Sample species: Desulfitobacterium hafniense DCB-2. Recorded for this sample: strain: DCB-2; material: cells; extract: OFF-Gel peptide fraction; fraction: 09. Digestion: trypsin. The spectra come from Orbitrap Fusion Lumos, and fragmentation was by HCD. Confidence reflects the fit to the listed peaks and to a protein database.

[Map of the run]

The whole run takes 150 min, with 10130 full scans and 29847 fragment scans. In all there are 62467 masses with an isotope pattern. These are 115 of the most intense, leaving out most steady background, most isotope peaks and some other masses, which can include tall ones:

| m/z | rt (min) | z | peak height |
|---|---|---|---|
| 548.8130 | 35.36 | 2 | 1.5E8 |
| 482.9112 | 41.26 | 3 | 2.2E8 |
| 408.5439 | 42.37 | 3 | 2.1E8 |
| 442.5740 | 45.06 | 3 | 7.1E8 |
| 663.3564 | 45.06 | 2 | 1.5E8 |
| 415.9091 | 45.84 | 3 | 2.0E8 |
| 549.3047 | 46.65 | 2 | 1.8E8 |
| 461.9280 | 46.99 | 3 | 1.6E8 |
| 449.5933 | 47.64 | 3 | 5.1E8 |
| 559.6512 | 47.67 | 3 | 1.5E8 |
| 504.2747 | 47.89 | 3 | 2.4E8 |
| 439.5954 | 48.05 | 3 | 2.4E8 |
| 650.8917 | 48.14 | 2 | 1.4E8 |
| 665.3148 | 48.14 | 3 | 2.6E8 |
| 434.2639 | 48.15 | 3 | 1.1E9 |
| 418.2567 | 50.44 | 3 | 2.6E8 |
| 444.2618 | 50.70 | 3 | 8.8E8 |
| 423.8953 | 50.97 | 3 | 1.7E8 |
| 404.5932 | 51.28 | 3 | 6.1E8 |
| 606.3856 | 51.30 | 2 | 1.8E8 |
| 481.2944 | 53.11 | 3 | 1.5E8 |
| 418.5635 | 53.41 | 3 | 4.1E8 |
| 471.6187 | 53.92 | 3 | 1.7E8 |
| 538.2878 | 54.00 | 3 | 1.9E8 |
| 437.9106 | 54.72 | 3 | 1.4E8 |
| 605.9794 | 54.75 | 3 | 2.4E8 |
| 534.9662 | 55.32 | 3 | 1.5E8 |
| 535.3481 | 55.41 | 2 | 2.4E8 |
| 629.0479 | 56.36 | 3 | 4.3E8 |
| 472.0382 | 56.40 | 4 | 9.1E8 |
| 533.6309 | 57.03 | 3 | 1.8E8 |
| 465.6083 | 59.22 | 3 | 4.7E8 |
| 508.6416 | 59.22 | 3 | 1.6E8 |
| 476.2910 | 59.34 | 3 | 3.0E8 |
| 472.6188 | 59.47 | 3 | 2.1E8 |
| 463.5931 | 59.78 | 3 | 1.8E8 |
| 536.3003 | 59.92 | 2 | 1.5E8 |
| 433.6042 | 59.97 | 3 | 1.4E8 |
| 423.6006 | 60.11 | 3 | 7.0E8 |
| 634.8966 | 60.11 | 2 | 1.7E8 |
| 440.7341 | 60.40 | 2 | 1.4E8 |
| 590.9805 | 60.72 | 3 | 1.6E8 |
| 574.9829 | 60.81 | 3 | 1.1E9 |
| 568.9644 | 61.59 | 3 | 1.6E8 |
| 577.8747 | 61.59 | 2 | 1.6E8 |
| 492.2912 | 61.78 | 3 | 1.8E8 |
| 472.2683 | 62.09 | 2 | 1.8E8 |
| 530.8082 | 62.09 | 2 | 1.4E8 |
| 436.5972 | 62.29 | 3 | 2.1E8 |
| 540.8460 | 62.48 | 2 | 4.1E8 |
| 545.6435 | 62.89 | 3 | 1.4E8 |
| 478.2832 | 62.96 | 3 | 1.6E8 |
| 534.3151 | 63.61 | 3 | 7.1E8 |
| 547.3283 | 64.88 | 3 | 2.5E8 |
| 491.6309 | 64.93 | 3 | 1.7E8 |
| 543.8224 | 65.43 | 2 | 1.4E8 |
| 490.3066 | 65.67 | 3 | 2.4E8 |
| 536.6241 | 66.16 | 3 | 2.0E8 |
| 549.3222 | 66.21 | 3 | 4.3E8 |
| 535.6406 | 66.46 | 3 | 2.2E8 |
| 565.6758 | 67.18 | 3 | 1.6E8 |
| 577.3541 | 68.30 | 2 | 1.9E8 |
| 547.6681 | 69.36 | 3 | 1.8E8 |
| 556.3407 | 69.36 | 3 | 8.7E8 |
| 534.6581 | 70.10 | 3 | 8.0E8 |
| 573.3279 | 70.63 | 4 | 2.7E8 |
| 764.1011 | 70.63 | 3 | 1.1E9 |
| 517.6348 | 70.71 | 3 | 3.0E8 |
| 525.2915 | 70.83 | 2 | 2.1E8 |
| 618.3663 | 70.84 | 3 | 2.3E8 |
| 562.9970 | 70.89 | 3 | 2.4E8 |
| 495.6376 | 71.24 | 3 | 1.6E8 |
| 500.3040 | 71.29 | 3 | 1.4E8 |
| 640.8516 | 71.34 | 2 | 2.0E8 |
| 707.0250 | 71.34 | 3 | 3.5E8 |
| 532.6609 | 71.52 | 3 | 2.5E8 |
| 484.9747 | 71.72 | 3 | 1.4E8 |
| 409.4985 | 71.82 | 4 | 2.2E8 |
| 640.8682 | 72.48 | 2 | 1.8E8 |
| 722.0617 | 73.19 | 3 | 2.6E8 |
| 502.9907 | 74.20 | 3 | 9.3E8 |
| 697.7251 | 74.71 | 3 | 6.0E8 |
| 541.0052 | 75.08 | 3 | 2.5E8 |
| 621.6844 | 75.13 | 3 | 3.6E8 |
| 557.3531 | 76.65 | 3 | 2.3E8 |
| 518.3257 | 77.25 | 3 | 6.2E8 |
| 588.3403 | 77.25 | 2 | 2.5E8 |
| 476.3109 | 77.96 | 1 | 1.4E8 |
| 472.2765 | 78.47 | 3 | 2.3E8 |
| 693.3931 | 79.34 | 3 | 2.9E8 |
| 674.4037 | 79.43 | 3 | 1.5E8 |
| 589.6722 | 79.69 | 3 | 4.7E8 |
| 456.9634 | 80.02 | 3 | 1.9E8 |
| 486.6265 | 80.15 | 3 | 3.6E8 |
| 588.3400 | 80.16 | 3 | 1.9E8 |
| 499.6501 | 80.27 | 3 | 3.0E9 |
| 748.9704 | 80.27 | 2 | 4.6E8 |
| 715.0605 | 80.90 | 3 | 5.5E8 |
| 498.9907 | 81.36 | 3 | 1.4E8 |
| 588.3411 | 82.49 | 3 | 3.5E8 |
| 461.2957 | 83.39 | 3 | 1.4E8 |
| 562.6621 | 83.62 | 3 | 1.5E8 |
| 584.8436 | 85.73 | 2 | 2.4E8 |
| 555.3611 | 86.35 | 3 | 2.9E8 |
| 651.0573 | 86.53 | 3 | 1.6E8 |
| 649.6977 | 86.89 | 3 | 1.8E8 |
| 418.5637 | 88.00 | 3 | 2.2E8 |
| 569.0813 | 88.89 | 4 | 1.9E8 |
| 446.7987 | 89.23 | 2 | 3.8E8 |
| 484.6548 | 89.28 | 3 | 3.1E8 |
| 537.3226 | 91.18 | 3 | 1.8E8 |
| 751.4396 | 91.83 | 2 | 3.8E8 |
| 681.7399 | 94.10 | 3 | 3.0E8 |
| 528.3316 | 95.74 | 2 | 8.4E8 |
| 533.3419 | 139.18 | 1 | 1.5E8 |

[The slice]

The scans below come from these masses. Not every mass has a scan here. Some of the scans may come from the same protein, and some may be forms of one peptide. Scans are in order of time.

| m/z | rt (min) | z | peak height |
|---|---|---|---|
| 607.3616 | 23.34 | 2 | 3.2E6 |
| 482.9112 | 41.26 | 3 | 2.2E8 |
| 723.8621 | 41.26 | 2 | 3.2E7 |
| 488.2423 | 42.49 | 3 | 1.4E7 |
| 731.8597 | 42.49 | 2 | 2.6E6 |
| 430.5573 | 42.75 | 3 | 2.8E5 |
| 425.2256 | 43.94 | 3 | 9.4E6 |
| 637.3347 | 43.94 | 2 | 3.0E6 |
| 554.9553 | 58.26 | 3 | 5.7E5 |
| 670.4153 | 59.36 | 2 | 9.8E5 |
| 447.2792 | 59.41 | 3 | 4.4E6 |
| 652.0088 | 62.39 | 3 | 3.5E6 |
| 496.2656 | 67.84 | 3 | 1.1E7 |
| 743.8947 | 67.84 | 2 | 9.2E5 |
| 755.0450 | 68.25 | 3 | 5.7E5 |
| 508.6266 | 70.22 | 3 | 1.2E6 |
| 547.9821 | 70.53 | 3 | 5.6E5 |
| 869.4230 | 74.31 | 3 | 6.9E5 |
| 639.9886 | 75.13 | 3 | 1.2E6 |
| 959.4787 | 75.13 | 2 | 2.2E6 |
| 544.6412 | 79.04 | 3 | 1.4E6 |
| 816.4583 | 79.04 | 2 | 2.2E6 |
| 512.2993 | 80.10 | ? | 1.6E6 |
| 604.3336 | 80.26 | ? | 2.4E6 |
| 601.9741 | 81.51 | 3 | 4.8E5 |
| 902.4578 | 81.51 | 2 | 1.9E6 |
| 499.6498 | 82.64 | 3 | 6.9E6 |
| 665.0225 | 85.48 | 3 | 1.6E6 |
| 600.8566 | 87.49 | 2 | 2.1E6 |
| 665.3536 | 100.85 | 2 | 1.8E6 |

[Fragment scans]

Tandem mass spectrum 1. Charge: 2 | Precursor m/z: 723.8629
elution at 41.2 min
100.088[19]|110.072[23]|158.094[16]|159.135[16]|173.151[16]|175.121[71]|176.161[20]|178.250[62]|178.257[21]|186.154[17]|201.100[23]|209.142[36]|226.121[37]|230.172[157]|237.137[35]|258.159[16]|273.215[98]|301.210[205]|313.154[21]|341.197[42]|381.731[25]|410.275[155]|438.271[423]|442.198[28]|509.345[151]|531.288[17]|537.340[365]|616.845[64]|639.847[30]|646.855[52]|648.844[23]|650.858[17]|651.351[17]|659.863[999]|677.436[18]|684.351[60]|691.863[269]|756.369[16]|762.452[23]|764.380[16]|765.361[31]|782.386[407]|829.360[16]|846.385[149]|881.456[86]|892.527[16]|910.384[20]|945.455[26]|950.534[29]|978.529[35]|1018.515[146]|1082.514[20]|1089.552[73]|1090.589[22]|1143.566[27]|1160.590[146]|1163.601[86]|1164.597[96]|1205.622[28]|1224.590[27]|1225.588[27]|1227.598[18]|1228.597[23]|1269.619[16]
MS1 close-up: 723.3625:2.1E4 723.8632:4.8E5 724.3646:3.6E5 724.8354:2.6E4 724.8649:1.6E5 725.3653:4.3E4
Fragment matches:
ion	m/z
immonium H	110.072
y(1)-NH3	158.094
y(1)	175.121
intact tag	230.172
y(2)-CH4SO	258.159
a(1)	273.215
b(1)	301.210
PQS internal	313.154
b(5)++	381.731
a(2)	410.275
b(2)	438.271
PQSE internal	442.198
a(3)	509.345
b(3)	537.340
precursor-CH4SO++	691.863
b(5)	762.452
y(7)-CH4SO	846.385
y(7)	910.384
y(8)-CH4SO	945.455
a(7)	950.534
b(7)	978.529
y(9)-CH4SO	1082.514
Plausible peptides:
1. [TMT6plex]-AHVPQSEM[Oxidation]M[Oxidation]R - confident, 99%

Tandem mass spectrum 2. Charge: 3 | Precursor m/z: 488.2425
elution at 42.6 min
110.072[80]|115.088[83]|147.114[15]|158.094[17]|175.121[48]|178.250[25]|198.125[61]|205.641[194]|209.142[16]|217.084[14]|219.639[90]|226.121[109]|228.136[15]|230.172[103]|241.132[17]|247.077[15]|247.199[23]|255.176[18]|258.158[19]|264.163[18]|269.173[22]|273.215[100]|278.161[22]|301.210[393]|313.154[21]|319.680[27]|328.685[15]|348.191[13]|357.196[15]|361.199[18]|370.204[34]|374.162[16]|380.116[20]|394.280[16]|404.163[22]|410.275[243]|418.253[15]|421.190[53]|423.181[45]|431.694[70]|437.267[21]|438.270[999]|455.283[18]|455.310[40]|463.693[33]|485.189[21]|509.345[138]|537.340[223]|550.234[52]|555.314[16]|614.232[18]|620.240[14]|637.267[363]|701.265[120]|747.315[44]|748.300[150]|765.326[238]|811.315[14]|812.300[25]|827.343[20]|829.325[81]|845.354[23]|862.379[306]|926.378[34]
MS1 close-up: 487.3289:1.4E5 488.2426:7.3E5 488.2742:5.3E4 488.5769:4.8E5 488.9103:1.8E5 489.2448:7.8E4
Compared with scan 1, the neutral mass is about 15.99 Da heavier. Recurring here: that scan's b(1), b(2), b(3) and y(1). Shifted by that mass: that scan's y(7) to 926.378.
Fragment matches:
ion	m/z
immonium H	110.072
y(1)-NH3	158.094
y(1)	175.121
PQ-CO internal	198.125
SE internal	217.084
b(2)++	219.639
PQ internal	226.121
intact tag	230.172
y(2)-CH4SO	258.158
b(3)++	269.173
a(1)	273.215
b(1)	301.210
PQS internal	313.154
SEM[Dioxidation] internal	380.116
a(2)	410.275
y(3)-CH4SO	421.190
y(7)-CH4SO++	431.694
b(2)	438.270
y(7)++	463.693
y(3)	485.189
a(3)	509.345
b(3)	537.340
y(4)-CH4SO	550.234
y(4)	614.232
y(5)-CH4SO	637.267
y(5)	701.265
y(6)-CH4SO	765.326
y(6)-H2O	811.315
y(6)-NH3	812.300
y(6)	829.325
y(7)-CH4SO	862.379
y(7)	926.378
Plausible peptides:
1. [TMT6plex]-AHVPQSEM[Dioxidation]M[Oxidation]R - probable, 90%

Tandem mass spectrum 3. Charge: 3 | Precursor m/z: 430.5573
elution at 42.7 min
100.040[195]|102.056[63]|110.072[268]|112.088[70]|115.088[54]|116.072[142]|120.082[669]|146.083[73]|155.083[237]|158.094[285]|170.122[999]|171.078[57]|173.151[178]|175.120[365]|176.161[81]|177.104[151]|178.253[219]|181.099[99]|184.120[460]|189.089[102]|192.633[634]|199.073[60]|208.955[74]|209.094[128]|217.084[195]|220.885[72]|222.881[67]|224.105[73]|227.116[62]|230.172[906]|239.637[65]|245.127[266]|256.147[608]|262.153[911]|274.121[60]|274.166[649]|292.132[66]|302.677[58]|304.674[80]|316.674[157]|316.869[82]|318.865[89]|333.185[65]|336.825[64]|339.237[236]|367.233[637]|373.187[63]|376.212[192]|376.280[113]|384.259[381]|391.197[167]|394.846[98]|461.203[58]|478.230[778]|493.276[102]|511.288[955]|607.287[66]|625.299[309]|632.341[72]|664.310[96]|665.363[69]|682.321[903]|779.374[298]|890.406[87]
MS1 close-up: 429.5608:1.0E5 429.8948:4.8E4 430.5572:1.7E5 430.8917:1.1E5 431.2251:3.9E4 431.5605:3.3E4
Fragment matches: no assignments
Plausible peptides: unidentified

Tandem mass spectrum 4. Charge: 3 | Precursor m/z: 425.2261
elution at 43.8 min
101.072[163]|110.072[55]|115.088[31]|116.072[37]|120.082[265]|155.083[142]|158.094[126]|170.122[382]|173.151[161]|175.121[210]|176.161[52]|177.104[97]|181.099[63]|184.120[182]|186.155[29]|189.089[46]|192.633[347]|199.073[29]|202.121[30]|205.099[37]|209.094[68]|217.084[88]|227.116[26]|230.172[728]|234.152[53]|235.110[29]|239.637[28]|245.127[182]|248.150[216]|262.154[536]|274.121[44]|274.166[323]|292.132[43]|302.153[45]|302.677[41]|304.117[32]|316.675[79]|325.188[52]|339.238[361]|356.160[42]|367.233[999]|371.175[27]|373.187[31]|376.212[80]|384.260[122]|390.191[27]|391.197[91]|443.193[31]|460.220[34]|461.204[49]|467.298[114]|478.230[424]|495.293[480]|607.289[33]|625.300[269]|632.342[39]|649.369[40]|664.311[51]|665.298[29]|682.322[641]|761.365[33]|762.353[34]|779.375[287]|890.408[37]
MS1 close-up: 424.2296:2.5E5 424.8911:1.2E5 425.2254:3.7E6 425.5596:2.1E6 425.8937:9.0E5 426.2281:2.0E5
Fragment matches:
ion	m/z
immonium Q	101.072
immonium H	110.072
immonium F	120.082
PG internal	155.083
y(1)-NH3	158.094
y(1)	175.121
GF-CO internal	177.104
b(1)++	184.120
SE-CO internal	189.089
SE-H2O internal	199.073
GF internal	205.099
SE internal	217.084
intact tag	230.172
FS internal	235.110
b(2)-NH3++	239.637
y(2)-NH3	245.127
b(2)++	248.150
y(2)	262.154
GFS-H2O internal	274.121
GFS internal	292.132
PGF internal	302.153
SES internal	304.117
b(4)-NH3++	316.675
b(4)++	325.188
a(1)	339.238
b(1)	367.233
y(3)-H2O	373.187
y(7)++	390.191
y(3)	391.197
y(4)-H2O	460.220
y(4)-NH3	461.204
a(2)	467.298
y(4)	478.230
b(2)	495.293
y(5)-H2O	607.289
y(5)	625.300
b(4)-NH3	632.342
b(4)	649.369
y(6)-H2O	664.311
y(6)-NH3	665.298
y(6)	682.322
y(7)-H2O	761.365
y(7)-NH3	762.353
y(7)	779.375
y(8)-NH3	890.408
Plausible peptides:
1. [TMT6plex]-HQPGFSESR - confident, 99%

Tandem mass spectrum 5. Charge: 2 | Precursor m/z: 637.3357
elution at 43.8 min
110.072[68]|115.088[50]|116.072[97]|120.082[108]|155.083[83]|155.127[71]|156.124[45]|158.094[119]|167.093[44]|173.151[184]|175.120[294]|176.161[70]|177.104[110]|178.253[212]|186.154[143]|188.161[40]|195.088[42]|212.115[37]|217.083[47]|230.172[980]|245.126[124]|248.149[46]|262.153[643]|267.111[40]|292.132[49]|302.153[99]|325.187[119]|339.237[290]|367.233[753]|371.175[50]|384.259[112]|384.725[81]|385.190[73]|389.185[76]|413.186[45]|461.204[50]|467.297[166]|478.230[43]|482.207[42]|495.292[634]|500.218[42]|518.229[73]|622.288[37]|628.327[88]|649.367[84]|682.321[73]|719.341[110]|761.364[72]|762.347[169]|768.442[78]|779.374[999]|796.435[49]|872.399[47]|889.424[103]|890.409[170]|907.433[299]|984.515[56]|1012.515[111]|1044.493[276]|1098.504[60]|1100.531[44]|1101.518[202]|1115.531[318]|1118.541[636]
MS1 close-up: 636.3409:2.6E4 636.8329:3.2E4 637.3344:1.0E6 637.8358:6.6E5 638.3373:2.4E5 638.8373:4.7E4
Same neutral mass as scan 4, at another charge and at about the same time. Shared peaks include scan 4's b(2), b(4), b(4)++, y(1), y(2), y(4), y(6) and y(7).
Fragment matches:
ion	m/z
immonium H	110.072
immonium F	120.082
PG internal	155.083
y(1)-NH3	158.094
y(1)	175.120
SE internal	217.083
intact tag	230.172
y(2)-NH3	245.126
y(2)	262.153
GFS internal	292.132
PGF internal	302.153
b(4)++	325.187
a(1)	339.237
b(1)	367.233
PGFS internal	389.185
y(4)-NH3	461.204
a(2)	467.297
y(4)	478.230
b(2)	495.292
PGFSE internal	518.229
precursor-H2O++	628.327
b(4)	649.367
y(6)	682.321
y(7)-H2O	761.364
y(7)-NH3	762.347
a(5)	768.442
y(7)	779.374
b(5)	796.435
y(8)-H2O	889.424
y(8)-NH3	890.409
y(8)	907.433
a(7)	984.515
b(7)	1012.515
Plausible peptides:
1. [TMT6plex]-HQPGFSESR - confident, 99%

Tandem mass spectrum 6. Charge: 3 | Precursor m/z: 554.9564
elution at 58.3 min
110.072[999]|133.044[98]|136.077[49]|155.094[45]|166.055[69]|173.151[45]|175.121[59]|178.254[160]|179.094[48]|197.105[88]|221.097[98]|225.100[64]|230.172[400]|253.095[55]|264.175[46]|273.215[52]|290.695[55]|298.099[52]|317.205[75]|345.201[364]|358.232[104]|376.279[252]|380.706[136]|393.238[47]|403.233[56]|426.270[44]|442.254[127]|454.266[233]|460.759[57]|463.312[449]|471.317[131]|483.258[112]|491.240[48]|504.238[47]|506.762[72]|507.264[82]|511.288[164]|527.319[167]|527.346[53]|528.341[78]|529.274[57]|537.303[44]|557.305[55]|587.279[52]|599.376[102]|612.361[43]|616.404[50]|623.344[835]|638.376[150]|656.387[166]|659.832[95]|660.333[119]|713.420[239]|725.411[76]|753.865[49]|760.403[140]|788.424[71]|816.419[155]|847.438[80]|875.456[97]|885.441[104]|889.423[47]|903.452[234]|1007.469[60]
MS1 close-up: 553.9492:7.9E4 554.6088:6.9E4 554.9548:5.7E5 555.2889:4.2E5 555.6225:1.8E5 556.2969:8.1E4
Fragment matches:
ion	m/z
immonium H	110.072
immonium C(cam)	133.044
SH-CO internal	197.105
SH internal	225.100
intact tag	230.172
HC[Carbamidomethyl] internal	298.099
a(1)	317.205
b(1)	345.201
y(1)	376.279
y(4)++	380.706
b(2)	442.254
y(2)	463.312
y(6)++	504.238
a(3)	527.346
y(3)	623.344
b(4)-H2O	638.376
b(4)	656.387
y(9)++	659.832
y(9)++ M+1	660.333
y(4)	760.403
a(5)	788.424
b(5)	816.419
y(5)	847.438
a(6)	875.456
b(6)-H2O	885.441
b(6)	903.452
y(6)	1007.469
Plausible peptides:
1. [TMT6plex]-DPLTC[Carbamidomethyl]SHC[Carbamidomethyl]SK[TMT6plex] - confident, 99%

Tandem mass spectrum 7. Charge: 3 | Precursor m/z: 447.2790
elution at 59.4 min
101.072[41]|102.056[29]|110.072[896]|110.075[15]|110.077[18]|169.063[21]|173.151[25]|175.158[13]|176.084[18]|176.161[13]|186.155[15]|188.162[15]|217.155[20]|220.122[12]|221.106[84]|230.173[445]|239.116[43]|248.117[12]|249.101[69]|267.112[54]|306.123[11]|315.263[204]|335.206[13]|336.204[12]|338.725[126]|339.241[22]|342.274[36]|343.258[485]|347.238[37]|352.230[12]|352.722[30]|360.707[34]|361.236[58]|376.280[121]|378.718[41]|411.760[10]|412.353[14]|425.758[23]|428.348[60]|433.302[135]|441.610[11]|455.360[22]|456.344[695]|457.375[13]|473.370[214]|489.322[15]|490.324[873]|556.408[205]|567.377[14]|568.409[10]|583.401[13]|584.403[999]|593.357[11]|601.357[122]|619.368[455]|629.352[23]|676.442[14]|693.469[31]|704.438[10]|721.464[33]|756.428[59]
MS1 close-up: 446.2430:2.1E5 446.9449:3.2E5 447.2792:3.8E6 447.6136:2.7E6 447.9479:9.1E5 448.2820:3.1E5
Fragment matches:
ion	m/z
immonium Q	101.072
immonium E	102.056
immonium H	110.072
y(2)++	217.155
intact tag	230.173
HE-CO internal	239.116
HE-H2O internal	249.101
HE internal	267.112
a(1)	315.263
b(1)	343.258
b(4)-H2O++	352.230
b(4)-NH3++	352.722
b(4)++	361.236
y(1)	376.280
y(5)++	378.718
b(5)++	425.758
a(2)	428.348
y(2)	433.302
b(2)	456.344
y(3)	490.324
a(3)	556.408
b(3)-NH3	567.377
b(3)	584.403
y(4)-H2O	601.357
y(4)	619.368
a(4)	693.469
b(4)-NH3	704.438
b(4)	721.464
y(5)	756.428
Plausible peptides:
1. [TMT6plex]-ILQHEGGK[TMT6plex] - confident, 99%

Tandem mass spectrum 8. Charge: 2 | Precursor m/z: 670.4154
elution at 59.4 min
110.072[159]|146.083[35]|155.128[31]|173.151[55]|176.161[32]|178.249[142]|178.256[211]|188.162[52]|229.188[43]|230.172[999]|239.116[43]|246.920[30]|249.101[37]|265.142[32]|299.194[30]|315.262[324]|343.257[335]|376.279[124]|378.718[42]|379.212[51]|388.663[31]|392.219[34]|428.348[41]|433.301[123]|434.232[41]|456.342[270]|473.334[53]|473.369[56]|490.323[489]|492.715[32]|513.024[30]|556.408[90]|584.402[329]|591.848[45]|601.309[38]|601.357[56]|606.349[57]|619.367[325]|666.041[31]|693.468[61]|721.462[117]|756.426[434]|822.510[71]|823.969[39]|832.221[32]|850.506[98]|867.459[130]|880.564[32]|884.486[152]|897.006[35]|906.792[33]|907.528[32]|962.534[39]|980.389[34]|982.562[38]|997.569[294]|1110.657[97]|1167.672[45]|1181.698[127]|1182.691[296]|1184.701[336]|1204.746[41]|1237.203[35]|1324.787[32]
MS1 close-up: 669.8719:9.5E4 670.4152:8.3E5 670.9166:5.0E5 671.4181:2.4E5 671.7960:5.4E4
The same neutral mass as scan 7, at another charge and at about the same time. Shared peaks include that scan's b(3), b(4), y(1), y(2), y(3), y(4), y(5) and y(5)++.
Fragment matches:
ion	m/z
immonium H	110.072
intact tag	230.172
a(1)	315.262
b(1)	343.257
y(1)	376.279
y(5)++	378.718
LQH internal	379.212
a(2)	428.348
y(2)	433.301
y(6)-NH3++	434.232
b(2)	456.342
y(3)	490.323
a(3)	556.408
b(3)	584.402
y(4)-H2O	601.357
y(4)	619.367
a(4)	693.468
b(4)	721.462
y(5)	756.426
a(5)	822.510
b(5)	850.506
y(6)-NH3	867.459
y(6)	884.486
b(6)	907.528
y(7)	997.569
Plausible peptides:
1. [TMT6plex]-ILQHEGGK[TMT6plex] - confident, 99%

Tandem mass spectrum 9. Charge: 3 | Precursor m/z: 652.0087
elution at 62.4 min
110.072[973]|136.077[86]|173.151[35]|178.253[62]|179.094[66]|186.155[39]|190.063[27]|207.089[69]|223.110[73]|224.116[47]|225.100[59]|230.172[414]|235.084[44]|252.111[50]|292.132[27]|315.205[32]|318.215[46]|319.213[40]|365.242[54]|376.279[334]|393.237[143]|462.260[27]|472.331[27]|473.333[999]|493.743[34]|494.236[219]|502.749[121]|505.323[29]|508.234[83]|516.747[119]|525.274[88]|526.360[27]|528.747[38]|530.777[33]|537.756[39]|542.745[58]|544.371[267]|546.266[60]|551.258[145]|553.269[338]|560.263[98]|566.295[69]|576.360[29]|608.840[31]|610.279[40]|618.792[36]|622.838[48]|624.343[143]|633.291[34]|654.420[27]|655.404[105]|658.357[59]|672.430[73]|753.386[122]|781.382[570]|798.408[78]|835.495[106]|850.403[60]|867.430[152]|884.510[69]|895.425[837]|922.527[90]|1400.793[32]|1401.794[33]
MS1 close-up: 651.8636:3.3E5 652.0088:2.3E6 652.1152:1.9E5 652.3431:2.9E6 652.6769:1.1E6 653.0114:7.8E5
Fragment matches:
ion	m/z
immonium H	110.072
immonium Y	136.077
HS-H2O internal	207.089
NH-CO internal	224.116
HS internal	225.100
intact tag	230.172
NH internal	252.111
YQ internal	292.132
a(1)	365.242
y(1)	376.279
b(1)	393.237
y(2)	473.333
b(6)-NH3++	508.234
b(6)++	516.747
a(2)	525.274
y(3)-H2O	526.360
y(3)	544.371
b(7)-H2O++	551.258
b(2)	553.269
b(7)++	560.263
a(3)	624.343
y(4)-H2O	654.420
y(4)-NH3	655.404
y(4)	672.430
a(4)	753.386
b(4)	781.382
y(5)	835.495
a(5)	867.430
b(5)	895.425
y(6)	922.527
Plausible peptides:
1. [TMT6plex]-YC[Carbamidomethyl]VENHSYQAPK[TMT6plex] - confident, 99%

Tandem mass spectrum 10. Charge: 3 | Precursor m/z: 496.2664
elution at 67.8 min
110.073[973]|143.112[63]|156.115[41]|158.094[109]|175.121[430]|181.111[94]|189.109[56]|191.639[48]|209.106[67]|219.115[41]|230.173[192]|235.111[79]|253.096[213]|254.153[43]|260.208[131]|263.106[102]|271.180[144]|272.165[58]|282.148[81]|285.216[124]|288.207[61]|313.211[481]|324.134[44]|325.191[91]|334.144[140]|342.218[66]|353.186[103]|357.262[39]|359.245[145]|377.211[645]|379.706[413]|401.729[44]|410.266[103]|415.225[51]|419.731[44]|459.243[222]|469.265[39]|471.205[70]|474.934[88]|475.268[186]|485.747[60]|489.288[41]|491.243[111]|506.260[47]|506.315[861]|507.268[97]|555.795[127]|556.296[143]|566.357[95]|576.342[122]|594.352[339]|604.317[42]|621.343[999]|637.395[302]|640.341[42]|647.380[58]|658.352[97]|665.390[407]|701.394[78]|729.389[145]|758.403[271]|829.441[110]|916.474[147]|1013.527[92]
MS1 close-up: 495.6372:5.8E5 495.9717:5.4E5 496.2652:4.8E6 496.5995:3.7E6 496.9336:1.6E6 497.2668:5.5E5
Fragment matches:
ion	m/z
immonium H	110.073
y(1)-NH3	158.094
y(1)	175.121
AH-CO internal	181.111
AH internal	209.106
FA internal	219.115
intact tag	230.173
DF-CO internal	235.111
HD internal	253.096
DF internal	263.106
y(2)-NH3	271.180
PPS internal	282.148
y(2)	288.207
AHD internal	324.134
DFA internal	334.144
y(3)-NH3	342.218
PPSA internal	353.186
y(3)	359.245
b(1)	377.211
y(6)++	379.706
b(2)-CH4SO	410.266
y(7)++	415.225
AHDF internal	471.205
precursor-CH4SO+++	474.934
y(4)-NH3	489.288
b(7)++	491.243
y(4)	506.315
y(9)++	507.268
y(10)++	555.795
y(10)++ M+1	556.296
b(4)-CH4SO	594.352
y(5)-NH3	604.317
y(5)	621.343
b(4)-H2O	640.341
b(4)	658.352
b(5)-CH4SO	665.390
a(5)	701.394
b(5)	729.389
y(6)	758.403
y(7)	829.441
y(8)	916.474
y(9)	1013.527
Plausible peptides:
1. [TMT6plex]-M[Oxidation]PPSAHDFALR - confident, 99%

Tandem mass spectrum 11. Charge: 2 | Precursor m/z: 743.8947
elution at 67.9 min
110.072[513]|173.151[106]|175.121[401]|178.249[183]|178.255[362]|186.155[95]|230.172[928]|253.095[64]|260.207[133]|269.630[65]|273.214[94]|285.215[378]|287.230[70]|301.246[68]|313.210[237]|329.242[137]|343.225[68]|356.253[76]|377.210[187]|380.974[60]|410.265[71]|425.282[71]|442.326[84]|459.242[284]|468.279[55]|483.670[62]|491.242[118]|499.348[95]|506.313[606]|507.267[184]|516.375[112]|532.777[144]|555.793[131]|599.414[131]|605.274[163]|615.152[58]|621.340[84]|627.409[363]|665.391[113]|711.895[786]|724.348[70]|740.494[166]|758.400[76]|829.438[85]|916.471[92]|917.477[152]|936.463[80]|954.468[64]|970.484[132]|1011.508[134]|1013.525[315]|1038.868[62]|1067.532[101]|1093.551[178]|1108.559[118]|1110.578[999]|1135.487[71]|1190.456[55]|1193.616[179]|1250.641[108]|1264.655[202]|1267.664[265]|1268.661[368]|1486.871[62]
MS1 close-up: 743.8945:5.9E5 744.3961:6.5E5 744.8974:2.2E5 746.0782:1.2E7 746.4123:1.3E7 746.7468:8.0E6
The same neutral mass as scan 10, at another charge and at about the same time. Shared peaks include that scan's y(4), y(5), y(6), y(7), y(8), y(9), y(9)++ and y(10)++.
Fragment matches:
ion	m/z
immonium H	110.072
y(1)	175.121
intact tag	230.172
b(1)	377.210
b(2)-CH4SO	410.265
b(7)++	491.242
y(4)	506.313
y(9)++	507.267
y(10)++	555.793
PPSAHD internal	605.274
y(5)	621.340
b(5)-CH4SO	665.391
precursor-CH4SO++	711.895
y(6)	758.400
y(7)	829.438
y(8)	916.471
b(7)-CH4SO	917.477
y(9)	1013.525
y(10)-NH3	1093.551
y(10)	1110.578
Plausible peptides:
1. [TMT6plex]-M[Oxidation]PPSAHDFALR - confident, 99%

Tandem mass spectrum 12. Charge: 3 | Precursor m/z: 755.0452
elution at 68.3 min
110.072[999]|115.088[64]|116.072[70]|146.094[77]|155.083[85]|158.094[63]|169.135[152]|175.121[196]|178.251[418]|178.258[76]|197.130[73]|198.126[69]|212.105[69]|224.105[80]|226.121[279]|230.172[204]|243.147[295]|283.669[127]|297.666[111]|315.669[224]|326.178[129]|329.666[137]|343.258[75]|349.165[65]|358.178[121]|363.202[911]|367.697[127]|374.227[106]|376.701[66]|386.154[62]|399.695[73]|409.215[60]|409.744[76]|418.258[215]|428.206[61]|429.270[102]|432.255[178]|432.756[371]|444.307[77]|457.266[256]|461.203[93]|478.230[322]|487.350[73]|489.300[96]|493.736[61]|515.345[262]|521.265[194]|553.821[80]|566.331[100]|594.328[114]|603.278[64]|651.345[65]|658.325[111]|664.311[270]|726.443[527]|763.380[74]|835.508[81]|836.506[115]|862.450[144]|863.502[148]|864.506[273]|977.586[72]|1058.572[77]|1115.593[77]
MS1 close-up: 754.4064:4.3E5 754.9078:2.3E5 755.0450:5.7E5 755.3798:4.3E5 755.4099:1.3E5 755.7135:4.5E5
Fragment matches:
ion	m/z
immonium H	110.072
y(1)-NH3	158.094
y(1)	175.121
intact tag	230.172
b(4)++	329.666
b(5)++	358.178
y(3)	363.202
b(2)	374.227
b(6)-H2O++	399.695
b(3)-CH4SO	457.266
y(4)-NH3	461.203
y(4)	478.230
b(8)-H2O++	493.736
b(3)	521.265
b(4)-CH4SO	594.328
b(11)++	603.278
b(5)-CH4SO	651.345
b(4)	658.325
y(5)	664.311
y(6)	763.380
y(7)	862.450
y(9)	1058.572
y(10)	1115.593
Plausible peptides:
1. [TMT6plex]-GSM[Oxidation]HGTTSGSGPVVVWN[Deamidated]STR - confident, 98%

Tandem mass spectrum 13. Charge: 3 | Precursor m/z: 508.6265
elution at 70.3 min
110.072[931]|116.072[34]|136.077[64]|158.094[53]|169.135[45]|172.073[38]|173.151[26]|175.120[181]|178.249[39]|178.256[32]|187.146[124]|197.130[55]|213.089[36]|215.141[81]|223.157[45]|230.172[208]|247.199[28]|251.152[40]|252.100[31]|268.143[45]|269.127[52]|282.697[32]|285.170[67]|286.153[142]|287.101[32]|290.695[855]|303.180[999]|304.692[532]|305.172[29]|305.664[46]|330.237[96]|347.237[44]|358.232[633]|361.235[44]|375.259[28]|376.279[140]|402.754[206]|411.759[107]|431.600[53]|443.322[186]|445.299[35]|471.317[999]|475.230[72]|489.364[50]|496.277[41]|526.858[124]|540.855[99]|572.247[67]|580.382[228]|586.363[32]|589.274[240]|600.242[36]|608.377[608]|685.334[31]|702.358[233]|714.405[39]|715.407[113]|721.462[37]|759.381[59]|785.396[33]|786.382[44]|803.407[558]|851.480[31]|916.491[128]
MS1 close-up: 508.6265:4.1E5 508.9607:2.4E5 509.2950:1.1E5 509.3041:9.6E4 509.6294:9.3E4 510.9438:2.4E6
Fragment matches:
ion	m/z
immonium H	110.072
y(1)-NH3	158.094
NG internal	172.073
y(1)	175.120
IT-CO internal	187.146
IT-H2O internal	197.130
IT internal	215.141
LH-CO internal	223.157
intact tag	230.172
LH internal	251.152
y(2)-H2O	285.170
y(2)-NH3	286.153
NGD internal	287.101
y(2)	303.180
b(3)++	304.692
a(1)	330.237
b(1)	358.232
b(4)++	361.235
b(5)-H2O++	402.754
b(5)++	411.759
a(2)	443.322
b(2)	471.317
y(4)	475.230
y(5)-NH3	572.247
a(3)	580.382
y(5)	589.274
b(3)	608.377
y(6)-NH3	685.334
y(6)	702.358
b(4)	721.462
y(7)-H2O	785.396
y(7)-NH3	786.382
y(7)	803.407
y(8)	916.491
Plausible peptides:
1. [TMT6plex]-QLHITLNGDQR - confident, 99%

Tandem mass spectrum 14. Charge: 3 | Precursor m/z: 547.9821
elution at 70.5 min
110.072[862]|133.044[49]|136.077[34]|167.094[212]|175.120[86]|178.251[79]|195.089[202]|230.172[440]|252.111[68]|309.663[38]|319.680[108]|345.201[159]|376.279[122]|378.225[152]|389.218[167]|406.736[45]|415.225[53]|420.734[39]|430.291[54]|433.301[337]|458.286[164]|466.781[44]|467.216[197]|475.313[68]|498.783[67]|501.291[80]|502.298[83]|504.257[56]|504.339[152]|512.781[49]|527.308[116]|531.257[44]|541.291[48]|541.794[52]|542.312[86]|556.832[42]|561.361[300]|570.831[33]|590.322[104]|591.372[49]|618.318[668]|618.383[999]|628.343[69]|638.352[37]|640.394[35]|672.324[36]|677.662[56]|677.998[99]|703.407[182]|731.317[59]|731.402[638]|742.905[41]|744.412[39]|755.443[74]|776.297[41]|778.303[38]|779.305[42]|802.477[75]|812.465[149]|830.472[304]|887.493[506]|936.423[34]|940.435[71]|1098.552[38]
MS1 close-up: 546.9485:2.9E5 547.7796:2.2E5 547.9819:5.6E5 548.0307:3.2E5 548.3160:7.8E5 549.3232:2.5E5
Fragment matches:
ion	m/z
immonium H	110.072
immonium C(cam)	133.044
GH-CO internal	167.094
GH internal	195.089
intact tag	230.172
GHG internal	252.111
b(1)	345.201
y(1)	376.279
y(6)++	378.225
y(7)++	406.736
a(2)	430.291
y(2)	433.301
b(2)	458.286
y(3)	504.339
b(7)++	512.781
b(8)++	541.291
b(8)++ M+1	541.794
y(4)	561.361
a(3)	590.322
b(3)	618.318
y(5)	618.383
a(4)	703.407
b(4)	731.402
y(6)	755.443
a(5)	802.477
y(7)	812.465
b(5)	830.472
b(6)	887.493
Plausible peptides:
1. [TMT6plex]-N[Deamidated]IC[Carbamidomethyl]LVGHGGAGK[TMT6plex] - confident, 99%

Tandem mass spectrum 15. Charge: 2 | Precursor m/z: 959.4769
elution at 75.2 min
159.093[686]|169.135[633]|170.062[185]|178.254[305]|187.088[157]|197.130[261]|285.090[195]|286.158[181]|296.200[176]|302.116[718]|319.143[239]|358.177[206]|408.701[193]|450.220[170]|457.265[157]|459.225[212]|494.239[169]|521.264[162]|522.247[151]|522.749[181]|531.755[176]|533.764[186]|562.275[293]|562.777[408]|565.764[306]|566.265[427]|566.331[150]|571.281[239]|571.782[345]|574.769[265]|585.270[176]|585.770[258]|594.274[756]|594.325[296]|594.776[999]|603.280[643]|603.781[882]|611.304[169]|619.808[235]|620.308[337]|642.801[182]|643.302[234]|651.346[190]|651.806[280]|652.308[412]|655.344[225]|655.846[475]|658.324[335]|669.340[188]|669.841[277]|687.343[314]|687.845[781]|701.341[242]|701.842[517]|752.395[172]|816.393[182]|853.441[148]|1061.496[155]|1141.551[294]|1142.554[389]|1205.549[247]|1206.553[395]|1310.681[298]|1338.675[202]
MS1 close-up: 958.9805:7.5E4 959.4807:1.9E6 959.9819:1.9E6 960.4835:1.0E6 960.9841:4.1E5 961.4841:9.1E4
Against scan 12, this peptide measures about 345.17 Da lighter. Recurring here: that scan's b(3), b(4) and b(11)++. Moved by the same mass: that scan's y(5) to 319.143 (y(2) here).
Fragment matches:
ion	m/z
immonium W	159.093
PVV internal	296.200
y(2)-NH3	302.116
y(2)	319.143
b(3)-CH4SO	457.265
b(3)	521.264
b(9)-H2O++	522.247
b(9)-H2O++ M+1	522.749
b(10)-H2O++	565.764
b(10)-H2O++ M+1	566.265
b(10)++	574.769
b(11)-H2O++	594.274
b(4)-CH4SO	594.325
b(11)-H2O++ M+1	594.776
b(11)++	603.280
b(11)++ M+1	603.781
b(12)-H2O++	642.801
b(12)-H2O++ M+1	643.302
b(5)-CH4SO	651.346
b(12)++	651.806
b(12)++ M+1	652.308
b(4)	658.324
b(13)++	701.341
b(6)-CH4SO	752.395
b(6)	816.393
b(7)-CH4SO	853.441
b(9)	1061.496
b(11)-CH4SO	1141.551
b(11)-CH4SO M+1	1142.554
b(11)	1205.549
Plausible peptides:
1. [TMT6plex]-GSM[Oxidation]HGTTSGSGPVVVWN - confident, 98%

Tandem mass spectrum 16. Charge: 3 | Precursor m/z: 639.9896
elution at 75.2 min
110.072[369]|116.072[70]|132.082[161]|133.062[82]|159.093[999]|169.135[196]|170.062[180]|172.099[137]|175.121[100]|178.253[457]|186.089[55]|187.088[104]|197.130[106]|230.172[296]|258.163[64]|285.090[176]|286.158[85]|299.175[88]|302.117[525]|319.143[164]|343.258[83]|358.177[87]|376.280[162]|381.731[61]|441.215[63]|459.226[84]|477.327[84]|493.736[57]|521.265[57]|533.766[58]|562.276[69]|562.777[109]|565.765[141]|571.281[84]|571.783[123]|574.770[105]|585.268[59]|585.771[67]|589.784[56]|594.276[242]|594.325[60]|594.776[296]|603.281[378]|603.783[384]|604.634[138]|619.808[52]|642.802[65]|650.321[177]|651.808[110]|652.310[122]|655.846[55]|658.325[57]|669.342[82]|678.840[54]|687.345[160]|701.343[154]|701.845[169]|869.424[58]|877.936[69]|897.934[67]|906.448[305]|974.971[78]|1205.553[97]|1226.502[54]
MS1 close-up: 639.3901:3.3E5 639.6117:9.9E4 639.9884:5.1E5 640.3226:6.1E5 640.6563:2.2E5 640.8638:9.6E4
The same neutral mass as scan 15, at another charge and at about the same time. The peaks in common include that scan's b(3), b(4), b(10)++, b(11), b(11)++, b(12)++, b(13)++ and y(2).
Fragment matches:
ion	m/z
immonium H	110.072
y(1)	133.062
immonium W	159.093
intact tag	230.172
y(2)-NH3	302.117
y(2)	319.143
b(5)++	358.177
b(7)++	459.226
b(8)-H2O++	493.736
b(3)	521.265
b(10)-H2O++	565.765
b(10)++	574.770
b(11)-H2O++	594.276
b(4)-CH4SO	594.325
b(11)-H2O++ M+1	594.776
b(11)++	603.281
b(11)++ M+1	603.783
b(12)-H2O++	642.802
b(12)++	651.808
b(12)++ M+1	652.310
b(4)	658.325
b(13)++	701.343
b(13)++ M+1	701.845
b(11)	1205.553
Plausible peptides:
1. [TMT6plex]-GSM[Oxidation]HGTTSGSGPVVVWN - confident, 98%

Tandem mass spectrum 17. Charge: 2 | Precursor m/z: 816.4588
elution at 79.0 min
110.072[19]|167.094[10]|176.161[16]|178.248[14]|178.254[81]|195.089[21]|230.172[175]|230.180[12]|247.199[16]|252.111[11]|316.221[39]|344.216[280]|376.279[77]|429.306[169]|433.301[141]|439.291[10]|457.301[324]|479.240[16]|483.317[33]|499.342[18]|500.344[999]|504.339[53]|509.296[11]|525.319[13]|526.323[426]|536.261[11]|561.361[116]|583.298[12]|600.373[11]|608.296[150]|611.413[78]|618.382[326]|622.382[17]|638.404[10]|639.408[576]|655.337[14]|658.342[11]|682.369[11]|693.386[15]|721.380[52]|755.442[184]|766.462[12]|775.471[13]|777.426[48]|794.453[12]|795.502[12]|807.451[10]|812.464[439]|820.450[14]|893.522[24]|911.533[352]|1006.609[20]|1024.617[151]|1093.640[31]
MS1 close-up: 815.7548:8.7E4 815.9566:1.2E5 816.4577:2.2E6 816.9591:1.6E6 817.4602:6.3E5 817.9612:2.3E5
Relative to scan 14, this peptide measures about 10.02 Da lighter. The peaks in common include scan 14's y(1), y(2), y(3), y(4), y(5), y(6) and y(7). Shifted by that mass: scan 14's b(3) to 608.296, b(4) to 721.380, b(5) to 820.450.
Fragment matches:
ion	m/z
immonium H	110.072
GH-CO internal	167.094
GH internal	195.089
intact tag	230.172
GHG internal	252.111
a(1)	316.221
b(1)	344.216
y(1)	376.279
a(2)	429.306
y(2)	433.301
b(2)-H2O	439.291
b(2)	457.301
y(3)	504.339
y(4)	561.361
b(3)	608.296
y(5)	618.382
a(4)	693.386
b(4)	721.380
y(6)	755.442
precursor-H2O++	807.451
y(7)	812.464
b(5)	820.450
y(8)	911.533
y(9)	1024.617
Plausible peptides:
1. [TMT6plex]-NIC[Trioxidation]LVGHGGAGK[TMT6plex] - probable, 90%

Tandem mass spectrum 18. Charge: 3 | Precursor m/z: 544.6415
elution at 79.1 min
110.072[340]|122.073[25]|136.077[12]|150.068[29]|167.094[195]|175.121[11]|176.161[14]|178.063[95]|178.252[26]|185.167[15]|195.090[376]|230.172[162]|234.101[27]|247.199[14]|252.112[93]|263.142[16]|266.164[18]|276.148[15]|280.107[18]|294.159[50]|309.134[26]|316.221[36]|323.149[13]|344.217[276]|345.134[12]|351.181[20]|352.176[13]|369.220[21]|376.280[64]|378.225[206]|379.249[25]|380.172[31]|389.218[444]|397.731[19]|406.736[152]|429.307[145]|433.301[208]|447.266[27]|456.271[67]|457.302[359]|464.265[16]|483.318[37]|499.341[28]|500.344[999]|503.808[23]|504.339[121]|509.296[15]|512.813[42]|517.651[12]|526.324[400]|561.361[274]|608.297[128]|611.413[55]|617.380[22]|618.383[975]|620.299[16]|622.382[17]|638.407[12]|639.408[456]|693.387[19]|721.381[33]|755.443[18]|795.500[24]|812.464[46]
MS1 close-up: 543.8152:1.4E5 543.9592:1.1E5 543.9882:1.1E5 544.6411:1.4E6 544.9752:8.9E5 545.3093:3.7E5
Same neutral mass as scan 17, at another charge and at about the same time. Shared peaks include that scan's b(4), y(1), y(2), y(3), y(4), y(5), y(6) and y(7).
Fragment matches:
ion	m/z
immonium H	110.072
GH-CO internal	167.094
GH internal	195.090
intact tag	230.172
GHG internal	252.112
VGH internal	294.159
GHGG internal	309.134
a(1)	316.221
HGGA internal	323.149
b(1)	344.217
VGHG internal	351.181
y(1)	376.280
y(6)++	378.225
y(7)++	406.736
a(2)	429.307
y(2)	433.301
y(8)++	456.271
b(2)	457.302
y(3)	504.339
y(9)++	512.813
y(4)	561.361
b(3)	608.297
y(5)	618.383
a(4)	693.387
b(4)	721.381
y(6)	755.443
y(7)	812.464
Plausible peptides:
1. [TMT6plex]-NIC[Trioxidation]LVGHGGAGK[TMT6plex] - probable, 90%

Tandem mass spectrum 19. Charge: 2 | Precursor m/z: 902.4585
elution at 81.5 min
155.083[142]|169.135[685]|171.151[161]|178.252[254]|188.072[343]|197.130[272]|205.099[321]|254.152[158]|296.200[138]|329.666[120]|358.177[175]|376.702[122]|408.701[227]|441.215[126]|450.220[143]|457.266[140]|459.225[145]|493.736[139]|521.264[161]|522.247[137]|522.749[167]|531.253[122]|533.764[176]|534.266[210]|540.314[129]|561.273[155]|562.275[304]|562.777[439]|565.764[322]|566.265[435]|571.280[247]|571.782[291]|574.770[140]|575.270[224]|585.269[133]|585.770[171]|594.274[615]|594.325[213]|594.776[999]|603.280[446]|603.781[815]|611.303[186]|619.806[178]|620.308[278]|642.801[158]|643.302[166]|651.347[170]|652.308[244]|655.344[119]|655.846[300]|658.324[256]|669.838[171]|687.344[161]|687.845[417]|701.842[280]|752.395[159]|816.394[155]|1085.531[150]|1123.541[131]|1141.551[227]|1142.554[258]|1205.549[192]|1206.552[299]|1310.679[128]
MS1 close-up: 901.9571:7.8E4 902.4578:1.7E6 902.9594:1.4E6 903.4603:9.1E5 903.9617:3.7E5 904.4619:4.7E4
Relative to scan 15, this peptide measures about 114.04 Da lighter. The peaks in common include that scan's b(3), b(4), b(6), b(10)++, b(11) and b(11)++.
Fragment matches:
ion	m/z
y(1)	205.099
GPV internal	254.152
PVV internal	296.200
b(3)-CH4SO	457.266
b(8)-H2O++	493.736
b(3)	521.264
b(9)-H2O++	522.247
b(9)-H2O++ M+1	522.749
b(9)++	531.253
b(10)-H2O++	565.764
b(10)-H2O++ M+1	566.265
b(10)++	574.770
b(11)-H2O++	594.274
b(4)-CH4SO	594.325
b(11)++	603.280
b(12)-H2O++	642.801
b(12)-H2O++ M+1	643.302
b(5)-CH4SO	651.347
b(4)	658.324
b(6)-CH4SO	752.395
b(6)	816.394
b(11)-CH4SO	1141.551
b(11)-CH4SO M+1	1142.554
b(11)	1205.549
Plausible peptides:
1. [TMT6plex]-GSM[Oxidation]HGTTSGSGPVVVW - likely, 80%
2. another sequence or form - unlikely, 20%

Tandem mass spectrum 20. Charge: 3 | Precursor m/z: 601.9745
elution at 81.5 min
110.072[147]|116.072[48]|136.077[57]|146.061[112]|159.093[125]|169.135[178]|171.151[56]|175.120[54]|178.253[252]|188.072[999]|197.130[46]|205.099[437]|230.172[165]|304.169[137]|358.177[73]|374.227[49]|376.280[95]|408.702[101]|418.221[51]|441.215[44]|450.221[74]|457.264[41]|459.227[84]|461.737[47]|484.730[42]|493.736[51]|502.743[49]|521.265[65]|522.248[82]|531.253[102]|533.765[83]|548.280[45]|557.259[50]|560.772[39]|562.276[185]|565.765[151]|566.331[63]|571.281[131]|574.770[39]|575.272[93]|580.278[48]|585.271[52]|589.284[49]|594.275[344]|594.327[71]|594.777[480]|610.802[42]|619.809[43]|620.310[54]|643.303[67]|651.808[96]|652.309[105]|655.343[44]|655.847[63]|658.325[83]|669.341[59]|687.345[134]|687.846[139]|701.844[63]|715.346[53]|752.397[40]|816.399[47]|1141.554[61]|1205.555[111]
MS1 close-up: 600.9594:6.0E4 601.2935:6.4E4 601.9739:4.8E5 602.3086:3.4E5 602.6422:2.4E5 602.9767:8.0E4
Relative to scan 15, this peptide measures about 114.04 Da lighter. Shared peaks include that scan's b(3), b(4), b(6), b(10)++, b(11) and b(12)++. Shifted by that mass: that scan's y(2) to 205.099 (y(1) here).
Fragment matches:
ion	m/z
immonium H	110.072
immonium W	159.093
y(1)	205.099
intact tag	230.172
y(2)	304.169
b(5)++	358.177
b(2)	374.227
b(6)++	408.702
b(7)-H2O++	450.221
b(3)-CH4SO	457.264
b(7)++	459.227
b(8)-H2O++	493.736
b(8)++	502.743
b(3)	521.265
b(9)-H2O++	522.248
b(9)++	531.253
b(10)-H2O++	565.765
b(10)++	574.770
b(11)-H2O++	594.275
b(4)-CH4SO	594.327
b(11)-H2O++ M+1	594.777
b(12)++	651.808
b(12)++ M+1	652.309
b(4)	658.325
b(5)	715.346
b(6)-CH4SO	752.397
b(6)	816.399
b(11)-CH4SO	1141.554
b(11)	1205.555
Plausible peptides:
1. [TMT6plex]-GSM[Oxidation]HGTTSGSGPVVVW - confident, 98%

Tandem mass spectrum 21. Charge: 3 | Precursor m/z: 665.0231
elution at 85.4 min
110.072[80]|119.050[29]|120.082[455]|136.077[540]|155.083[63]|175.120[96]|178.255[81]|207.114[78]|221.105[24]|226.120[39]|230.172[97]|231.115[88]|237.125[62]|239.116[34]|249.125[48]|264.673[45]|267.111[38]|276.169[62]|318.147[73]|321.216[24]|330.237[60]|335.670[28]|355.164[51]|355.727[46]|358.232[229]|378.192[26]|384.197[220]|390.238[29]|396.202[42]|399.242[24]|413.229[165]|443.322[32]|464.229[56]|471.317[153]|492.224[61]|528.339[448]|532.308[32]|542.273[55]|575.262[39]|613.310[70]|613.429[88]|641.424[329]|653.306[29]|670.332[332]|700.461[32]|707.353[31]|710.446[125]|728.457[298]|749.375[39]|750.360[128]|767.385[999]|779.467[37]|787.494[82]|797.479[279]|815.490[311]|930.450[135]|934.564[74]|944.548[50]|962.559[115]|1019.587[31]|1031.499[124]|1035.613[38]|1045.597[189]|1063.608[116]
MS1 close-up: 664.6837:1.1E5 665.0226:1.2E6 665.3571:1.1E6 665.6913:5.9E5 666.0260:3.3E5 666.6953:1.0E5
Fragment matches:
ion	m/z
immonium H	110.072
immonium F	120.082
immonium Y	136.077
PG internal	155.083
y(1)	175.120
HT-H2O internal	221.105
PGA internal	226.120
intact tag	230.172
FT-H2O internal	231.115
HT internal	239.116
FT internal	249.125
EH internal	267.111
y(2)	276.169
YPG internal	318.147
a(1)	330.237
y(6)++	335.670
PGAE internal	355.164
b(1)	358.232
y(7)++	384.197
y(3)-NH3	396.202
y(3)	413.229
a(2)	443.322
b(2)	471.317
PGAEH internal	492.224
b(3)	528.339
y(4)	542.273
y(5)	613.310
a(4)	613.429
b(4)	641.424
y(6)-NH3	653.306
y(6)	670.332
a(5)	700.461
b(5)-H2O	710.446
b(5)	728.457
y(7)-H2O	749.375
y(7)-NH3	750.360
y(7)	767.385
a(6)	787.494
b(6)-H2O	797.479
b(6)	815.490
y(8)	930.450
a(7)	934.564
b(7)-H2O	944.548
b(7)	962.559
y(9)	1031.499
a(8)	1035.613
b(8)-H2O	1045.597
b(8)	1063.608
Plausible peptides:
1. [TMT6plex]-QLGLSSFTYPGAEHTR - confident, 99%

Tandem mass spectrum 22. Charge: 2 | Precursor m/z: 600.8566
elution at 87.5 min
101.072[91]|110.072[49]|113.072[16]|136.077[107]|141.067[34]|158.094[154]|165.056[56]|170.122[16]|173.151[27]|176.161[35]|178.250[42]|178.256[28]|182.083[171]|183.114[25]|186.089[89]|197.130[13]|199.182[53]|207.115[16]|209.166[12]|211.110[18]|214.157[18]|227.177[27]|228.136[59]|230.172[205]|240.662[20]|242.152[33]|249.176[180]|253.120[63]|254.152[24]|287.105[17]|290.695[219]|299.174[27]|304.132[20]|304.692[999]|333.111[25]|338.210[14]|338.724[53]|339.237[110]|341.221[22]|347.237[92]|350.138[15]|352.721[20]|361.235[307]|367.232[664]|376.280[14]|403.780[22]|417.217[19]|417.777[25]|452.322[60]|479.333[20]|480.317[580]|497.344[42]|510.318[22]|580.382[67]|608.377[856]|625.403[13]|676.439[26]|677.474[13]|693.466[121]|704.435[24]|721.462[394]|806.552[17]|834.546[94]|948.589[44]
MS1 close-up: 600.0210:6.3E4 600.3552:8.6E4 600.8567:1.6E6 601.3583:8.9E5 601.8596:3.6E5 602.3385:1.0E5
Fragment matches:
ion	m/z
immonium Q	101.072
immonium H	110.072
immonium Y	136.077
NA-CO internal	158.094
y(1)	182.083
NA internal	186.089
LL-CO internal	199.182
IQ-CO internal	214.157
LL internal	227.177
LN internal	228.136
intact tag	230.172
IQ internal	242.152
y(2)	253.120
LNA internal	299.174
a(1)	339.237
LLN internal	341.221
y(3)-NH3	350.138
b(4)-NH3++	352.721
b(4)++	361.235
b(1)	367.232
b(5)++	417.777
a(2)	452.322
b(2)	480.317
b(7)++	510.318
a(3)	580.382
b(3)	608.377
a(4)	693.466
b(4)-NH3	704.435
b(4)	721.462
a(5)	806.552
b(5)	834.546
b(6)	948.589
Plausible peptides:
1. [TMT6plex]-HIQLLNAY - confident, 99%

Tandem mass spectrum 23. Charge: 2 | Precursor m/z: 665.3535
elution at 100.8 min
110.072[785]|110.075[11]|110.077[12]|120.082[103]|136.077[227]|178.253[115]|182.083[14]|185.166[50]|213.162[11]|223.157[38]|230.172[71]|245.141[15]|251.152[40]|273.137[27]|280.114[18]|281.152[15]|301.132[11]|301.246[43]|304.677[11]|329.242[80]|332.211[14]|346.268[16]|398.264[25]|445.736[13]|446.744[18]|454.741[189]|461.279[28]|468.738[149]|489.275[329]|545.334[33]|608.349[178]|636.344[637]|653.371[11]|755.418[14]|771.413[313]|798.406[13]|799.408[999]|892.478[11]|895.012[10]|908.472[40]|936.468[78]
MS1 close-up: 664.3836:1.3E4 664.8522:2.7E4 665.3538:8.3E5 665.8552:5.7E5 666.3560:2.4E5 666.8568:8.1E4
Fragment matches:
ion	m/z
immonium H	110.072
immonium F	120.082
immonium Y	136.077
y(1)	182.083
LV-CO internal	185.166
LV internal	213.162
HL-CO internal	223.157
intact tag	230.172
HL internal	251.152
YH-CO internal	273.137
y(2)	281.152
YH internal	301.132
a(1)	301.246
b(1)	329.242
a(2)	461.279
b(5)++	468.738
b(2)	489.275
a(3)	608.349
b(3)	636.344
a(4)	771.413
b(4)	799.408
a(5)	908.472
b(5)	936.468
Plausible peptides:
1. [TMT6plex]-VC[Carbamidomethyl]FYHLVY - confident, 99%

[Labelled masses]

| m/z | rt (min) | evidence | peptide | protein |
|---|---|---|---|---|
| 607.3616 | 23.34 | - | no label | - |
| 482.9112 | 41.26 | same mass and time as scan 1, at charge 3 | [TMT6plex]-AHVPQSEM[Oxidation]M[Oxidation]R | Elongation factor G (B8FYS2) |
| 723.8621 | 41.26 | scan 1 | [TMT6plex]-AHVPQSEM[Oxidation]M[Oxidation]R | Elongation factor G (B8FYS2) |
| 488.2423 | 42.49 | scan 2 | [TMT6plex]-AHVPQSEM[Dioxidation]M[Oxidation]R | Elongation factor G (B8FYS2) |
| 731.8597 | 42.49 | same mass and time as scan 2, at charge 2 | [TMT6plex]-AHVPQSEM[Dioxidation]M[Oxidation]R | Elongation factor G (B8FYS2) |
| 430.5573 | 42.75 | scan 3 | no label | - |
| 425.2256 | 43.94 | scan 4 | [TMT6plex]-HQPGFSESR | FAD dependent oxidoreductase (B8G1B5) |
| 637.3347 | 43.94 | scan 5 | [TMT6plex]-HQPGFSESR | FAD dependent oxidoreductase (B8G1B5) |
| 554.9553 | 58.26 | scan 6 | [TMT6plex]-DPLTC[Carbamidomethyl]SHC[Carbamidomethyl]SK[TMT6plex] | Metal dependent phosphohydrolase (B8FVK8) |
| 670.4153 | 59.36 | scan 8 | [TMT6plex]-ILQHEGGK[TMT6plex] | Metal dependent phosphohydrolase (B8FVK8) |
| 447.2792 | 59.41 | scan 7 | [TMT6plex]-ILQHEGGK[TMT6plex] | Metal dependent phosphohydrolase (B8FVK8) |
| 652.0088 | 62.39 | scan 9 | [TMT6plex]-YC[Carbamidomethyl]VENHSYQAPK[TMT6plex] | FAD dependent oxidoreductase (B8G1B5) |
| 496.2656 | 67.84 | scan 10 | [TMT6plex]-M[Oxidation]PPSAHDFALR | FAD dependent oxidoreductase (B8G1B5) |
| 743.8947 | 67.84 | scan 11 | [TMT6plex]-M[Oxidation]PPSAHDFALR | FAD dependent oxidoreductase (B8G1B5) |
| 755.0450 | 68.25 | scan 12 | [TMT6plex]-GSM[Oxidation]HGTTSGSGPVVVWN[Deamidated]STR | Mycofactocin maturase MftC (B8G2M0) |
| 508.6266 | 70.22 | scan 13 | [TMT6plex]-QLHITLNGDQR | Radical SAM domain protein (B8FQD8) |
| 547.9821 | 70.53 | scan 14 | [TMT6plex]-N[Deamidated]IC[Carbamidomethyl]LVGHGGAGK[TMT6plex] | Elongation factor G (B8FYS2) |
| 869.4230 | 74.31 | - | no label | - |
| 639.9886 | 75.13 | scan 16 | [TMT6plex]-GSM[Oxidation]HGTTSGSGPVVVWN | Mycofactocin maturase MftC (B8G2M0) |
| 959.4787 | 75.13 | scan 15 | [TMT6plex]-GSM[Oxidation]HGTTSGSGPVVVWN | Mycofactocin maturase MftC (B8G2M0) |
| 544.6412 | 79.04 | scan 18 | [TMT6plex]-NIC[Trioxidation]LVGHGGAGK[TMT6plex] | Elongation factor G (B8FYS2) |
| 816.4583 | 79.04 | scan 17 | [TMT6plex]-NIC[Trioxidation]LVGHGGAGK[TMT6plex] | Elongation factor G (B8FYS2) |
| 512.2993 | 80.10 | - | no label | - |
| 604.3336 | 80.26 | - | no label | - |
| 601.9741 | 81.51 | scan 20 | [TMT6plex]-GSM[Oxidation]HGTTSGSGPVVVW | Mycofactocin maturase MftC (B8G2M0) |
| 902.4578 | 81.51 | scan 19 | [TMT6plex]-GSM[Oxidation]HGTTSGSGPVVVW (uncertain) | Mycofactocin maturase MftC (B8G2M0), if the peptide is right |
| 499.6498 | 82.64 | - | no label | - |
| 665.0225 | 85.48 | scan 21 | [TMT6plex]-QLGLSSFTYPGAEHTR | Metal dependent phosphohydrolase (B8FVP2) |
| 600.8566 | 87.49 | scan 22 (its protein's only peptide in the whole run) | [TMT6plex]-HIQLLNAY | recF (rests on one peptide) |
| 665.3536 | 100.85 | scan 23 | [TMT6plex]-VC[Carbamidomethyl]FYHLVY | Mycofactocin maturase MftC (B8G2M0) |

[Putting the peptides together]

- Scans 1, 2, 14, 17 and 18: 2 peptides of Elongation factor G (Dhaf_2972, B8FYS2). These scans cover residues 11-22 and 621-630 of its 673 residues.
- Scans 4, 5, 9, 10 and 11: 3 peptides of FAD dependent oxidoreductase (Dhaf_3145, B8G1B5). These scans cover residues 93-104, 396-406 and 421-429 of its 769 residues.
- Scans 6, 7 and 8: 2 peptides of Metal dependent phosphohydrolase (Dhaf_4405, B8FVK8). These scans cover residues 17-26 and 164-171 of its 186 residues.
- Scans 12, 15, 16, 20 and 23: 4 peptides of Mycofactocin maturase MftC (Dhaf_3352, B8G2M0). These scans cover residues 26-45 and 206-213 of its 391 residues. Scan 19 may belong here too.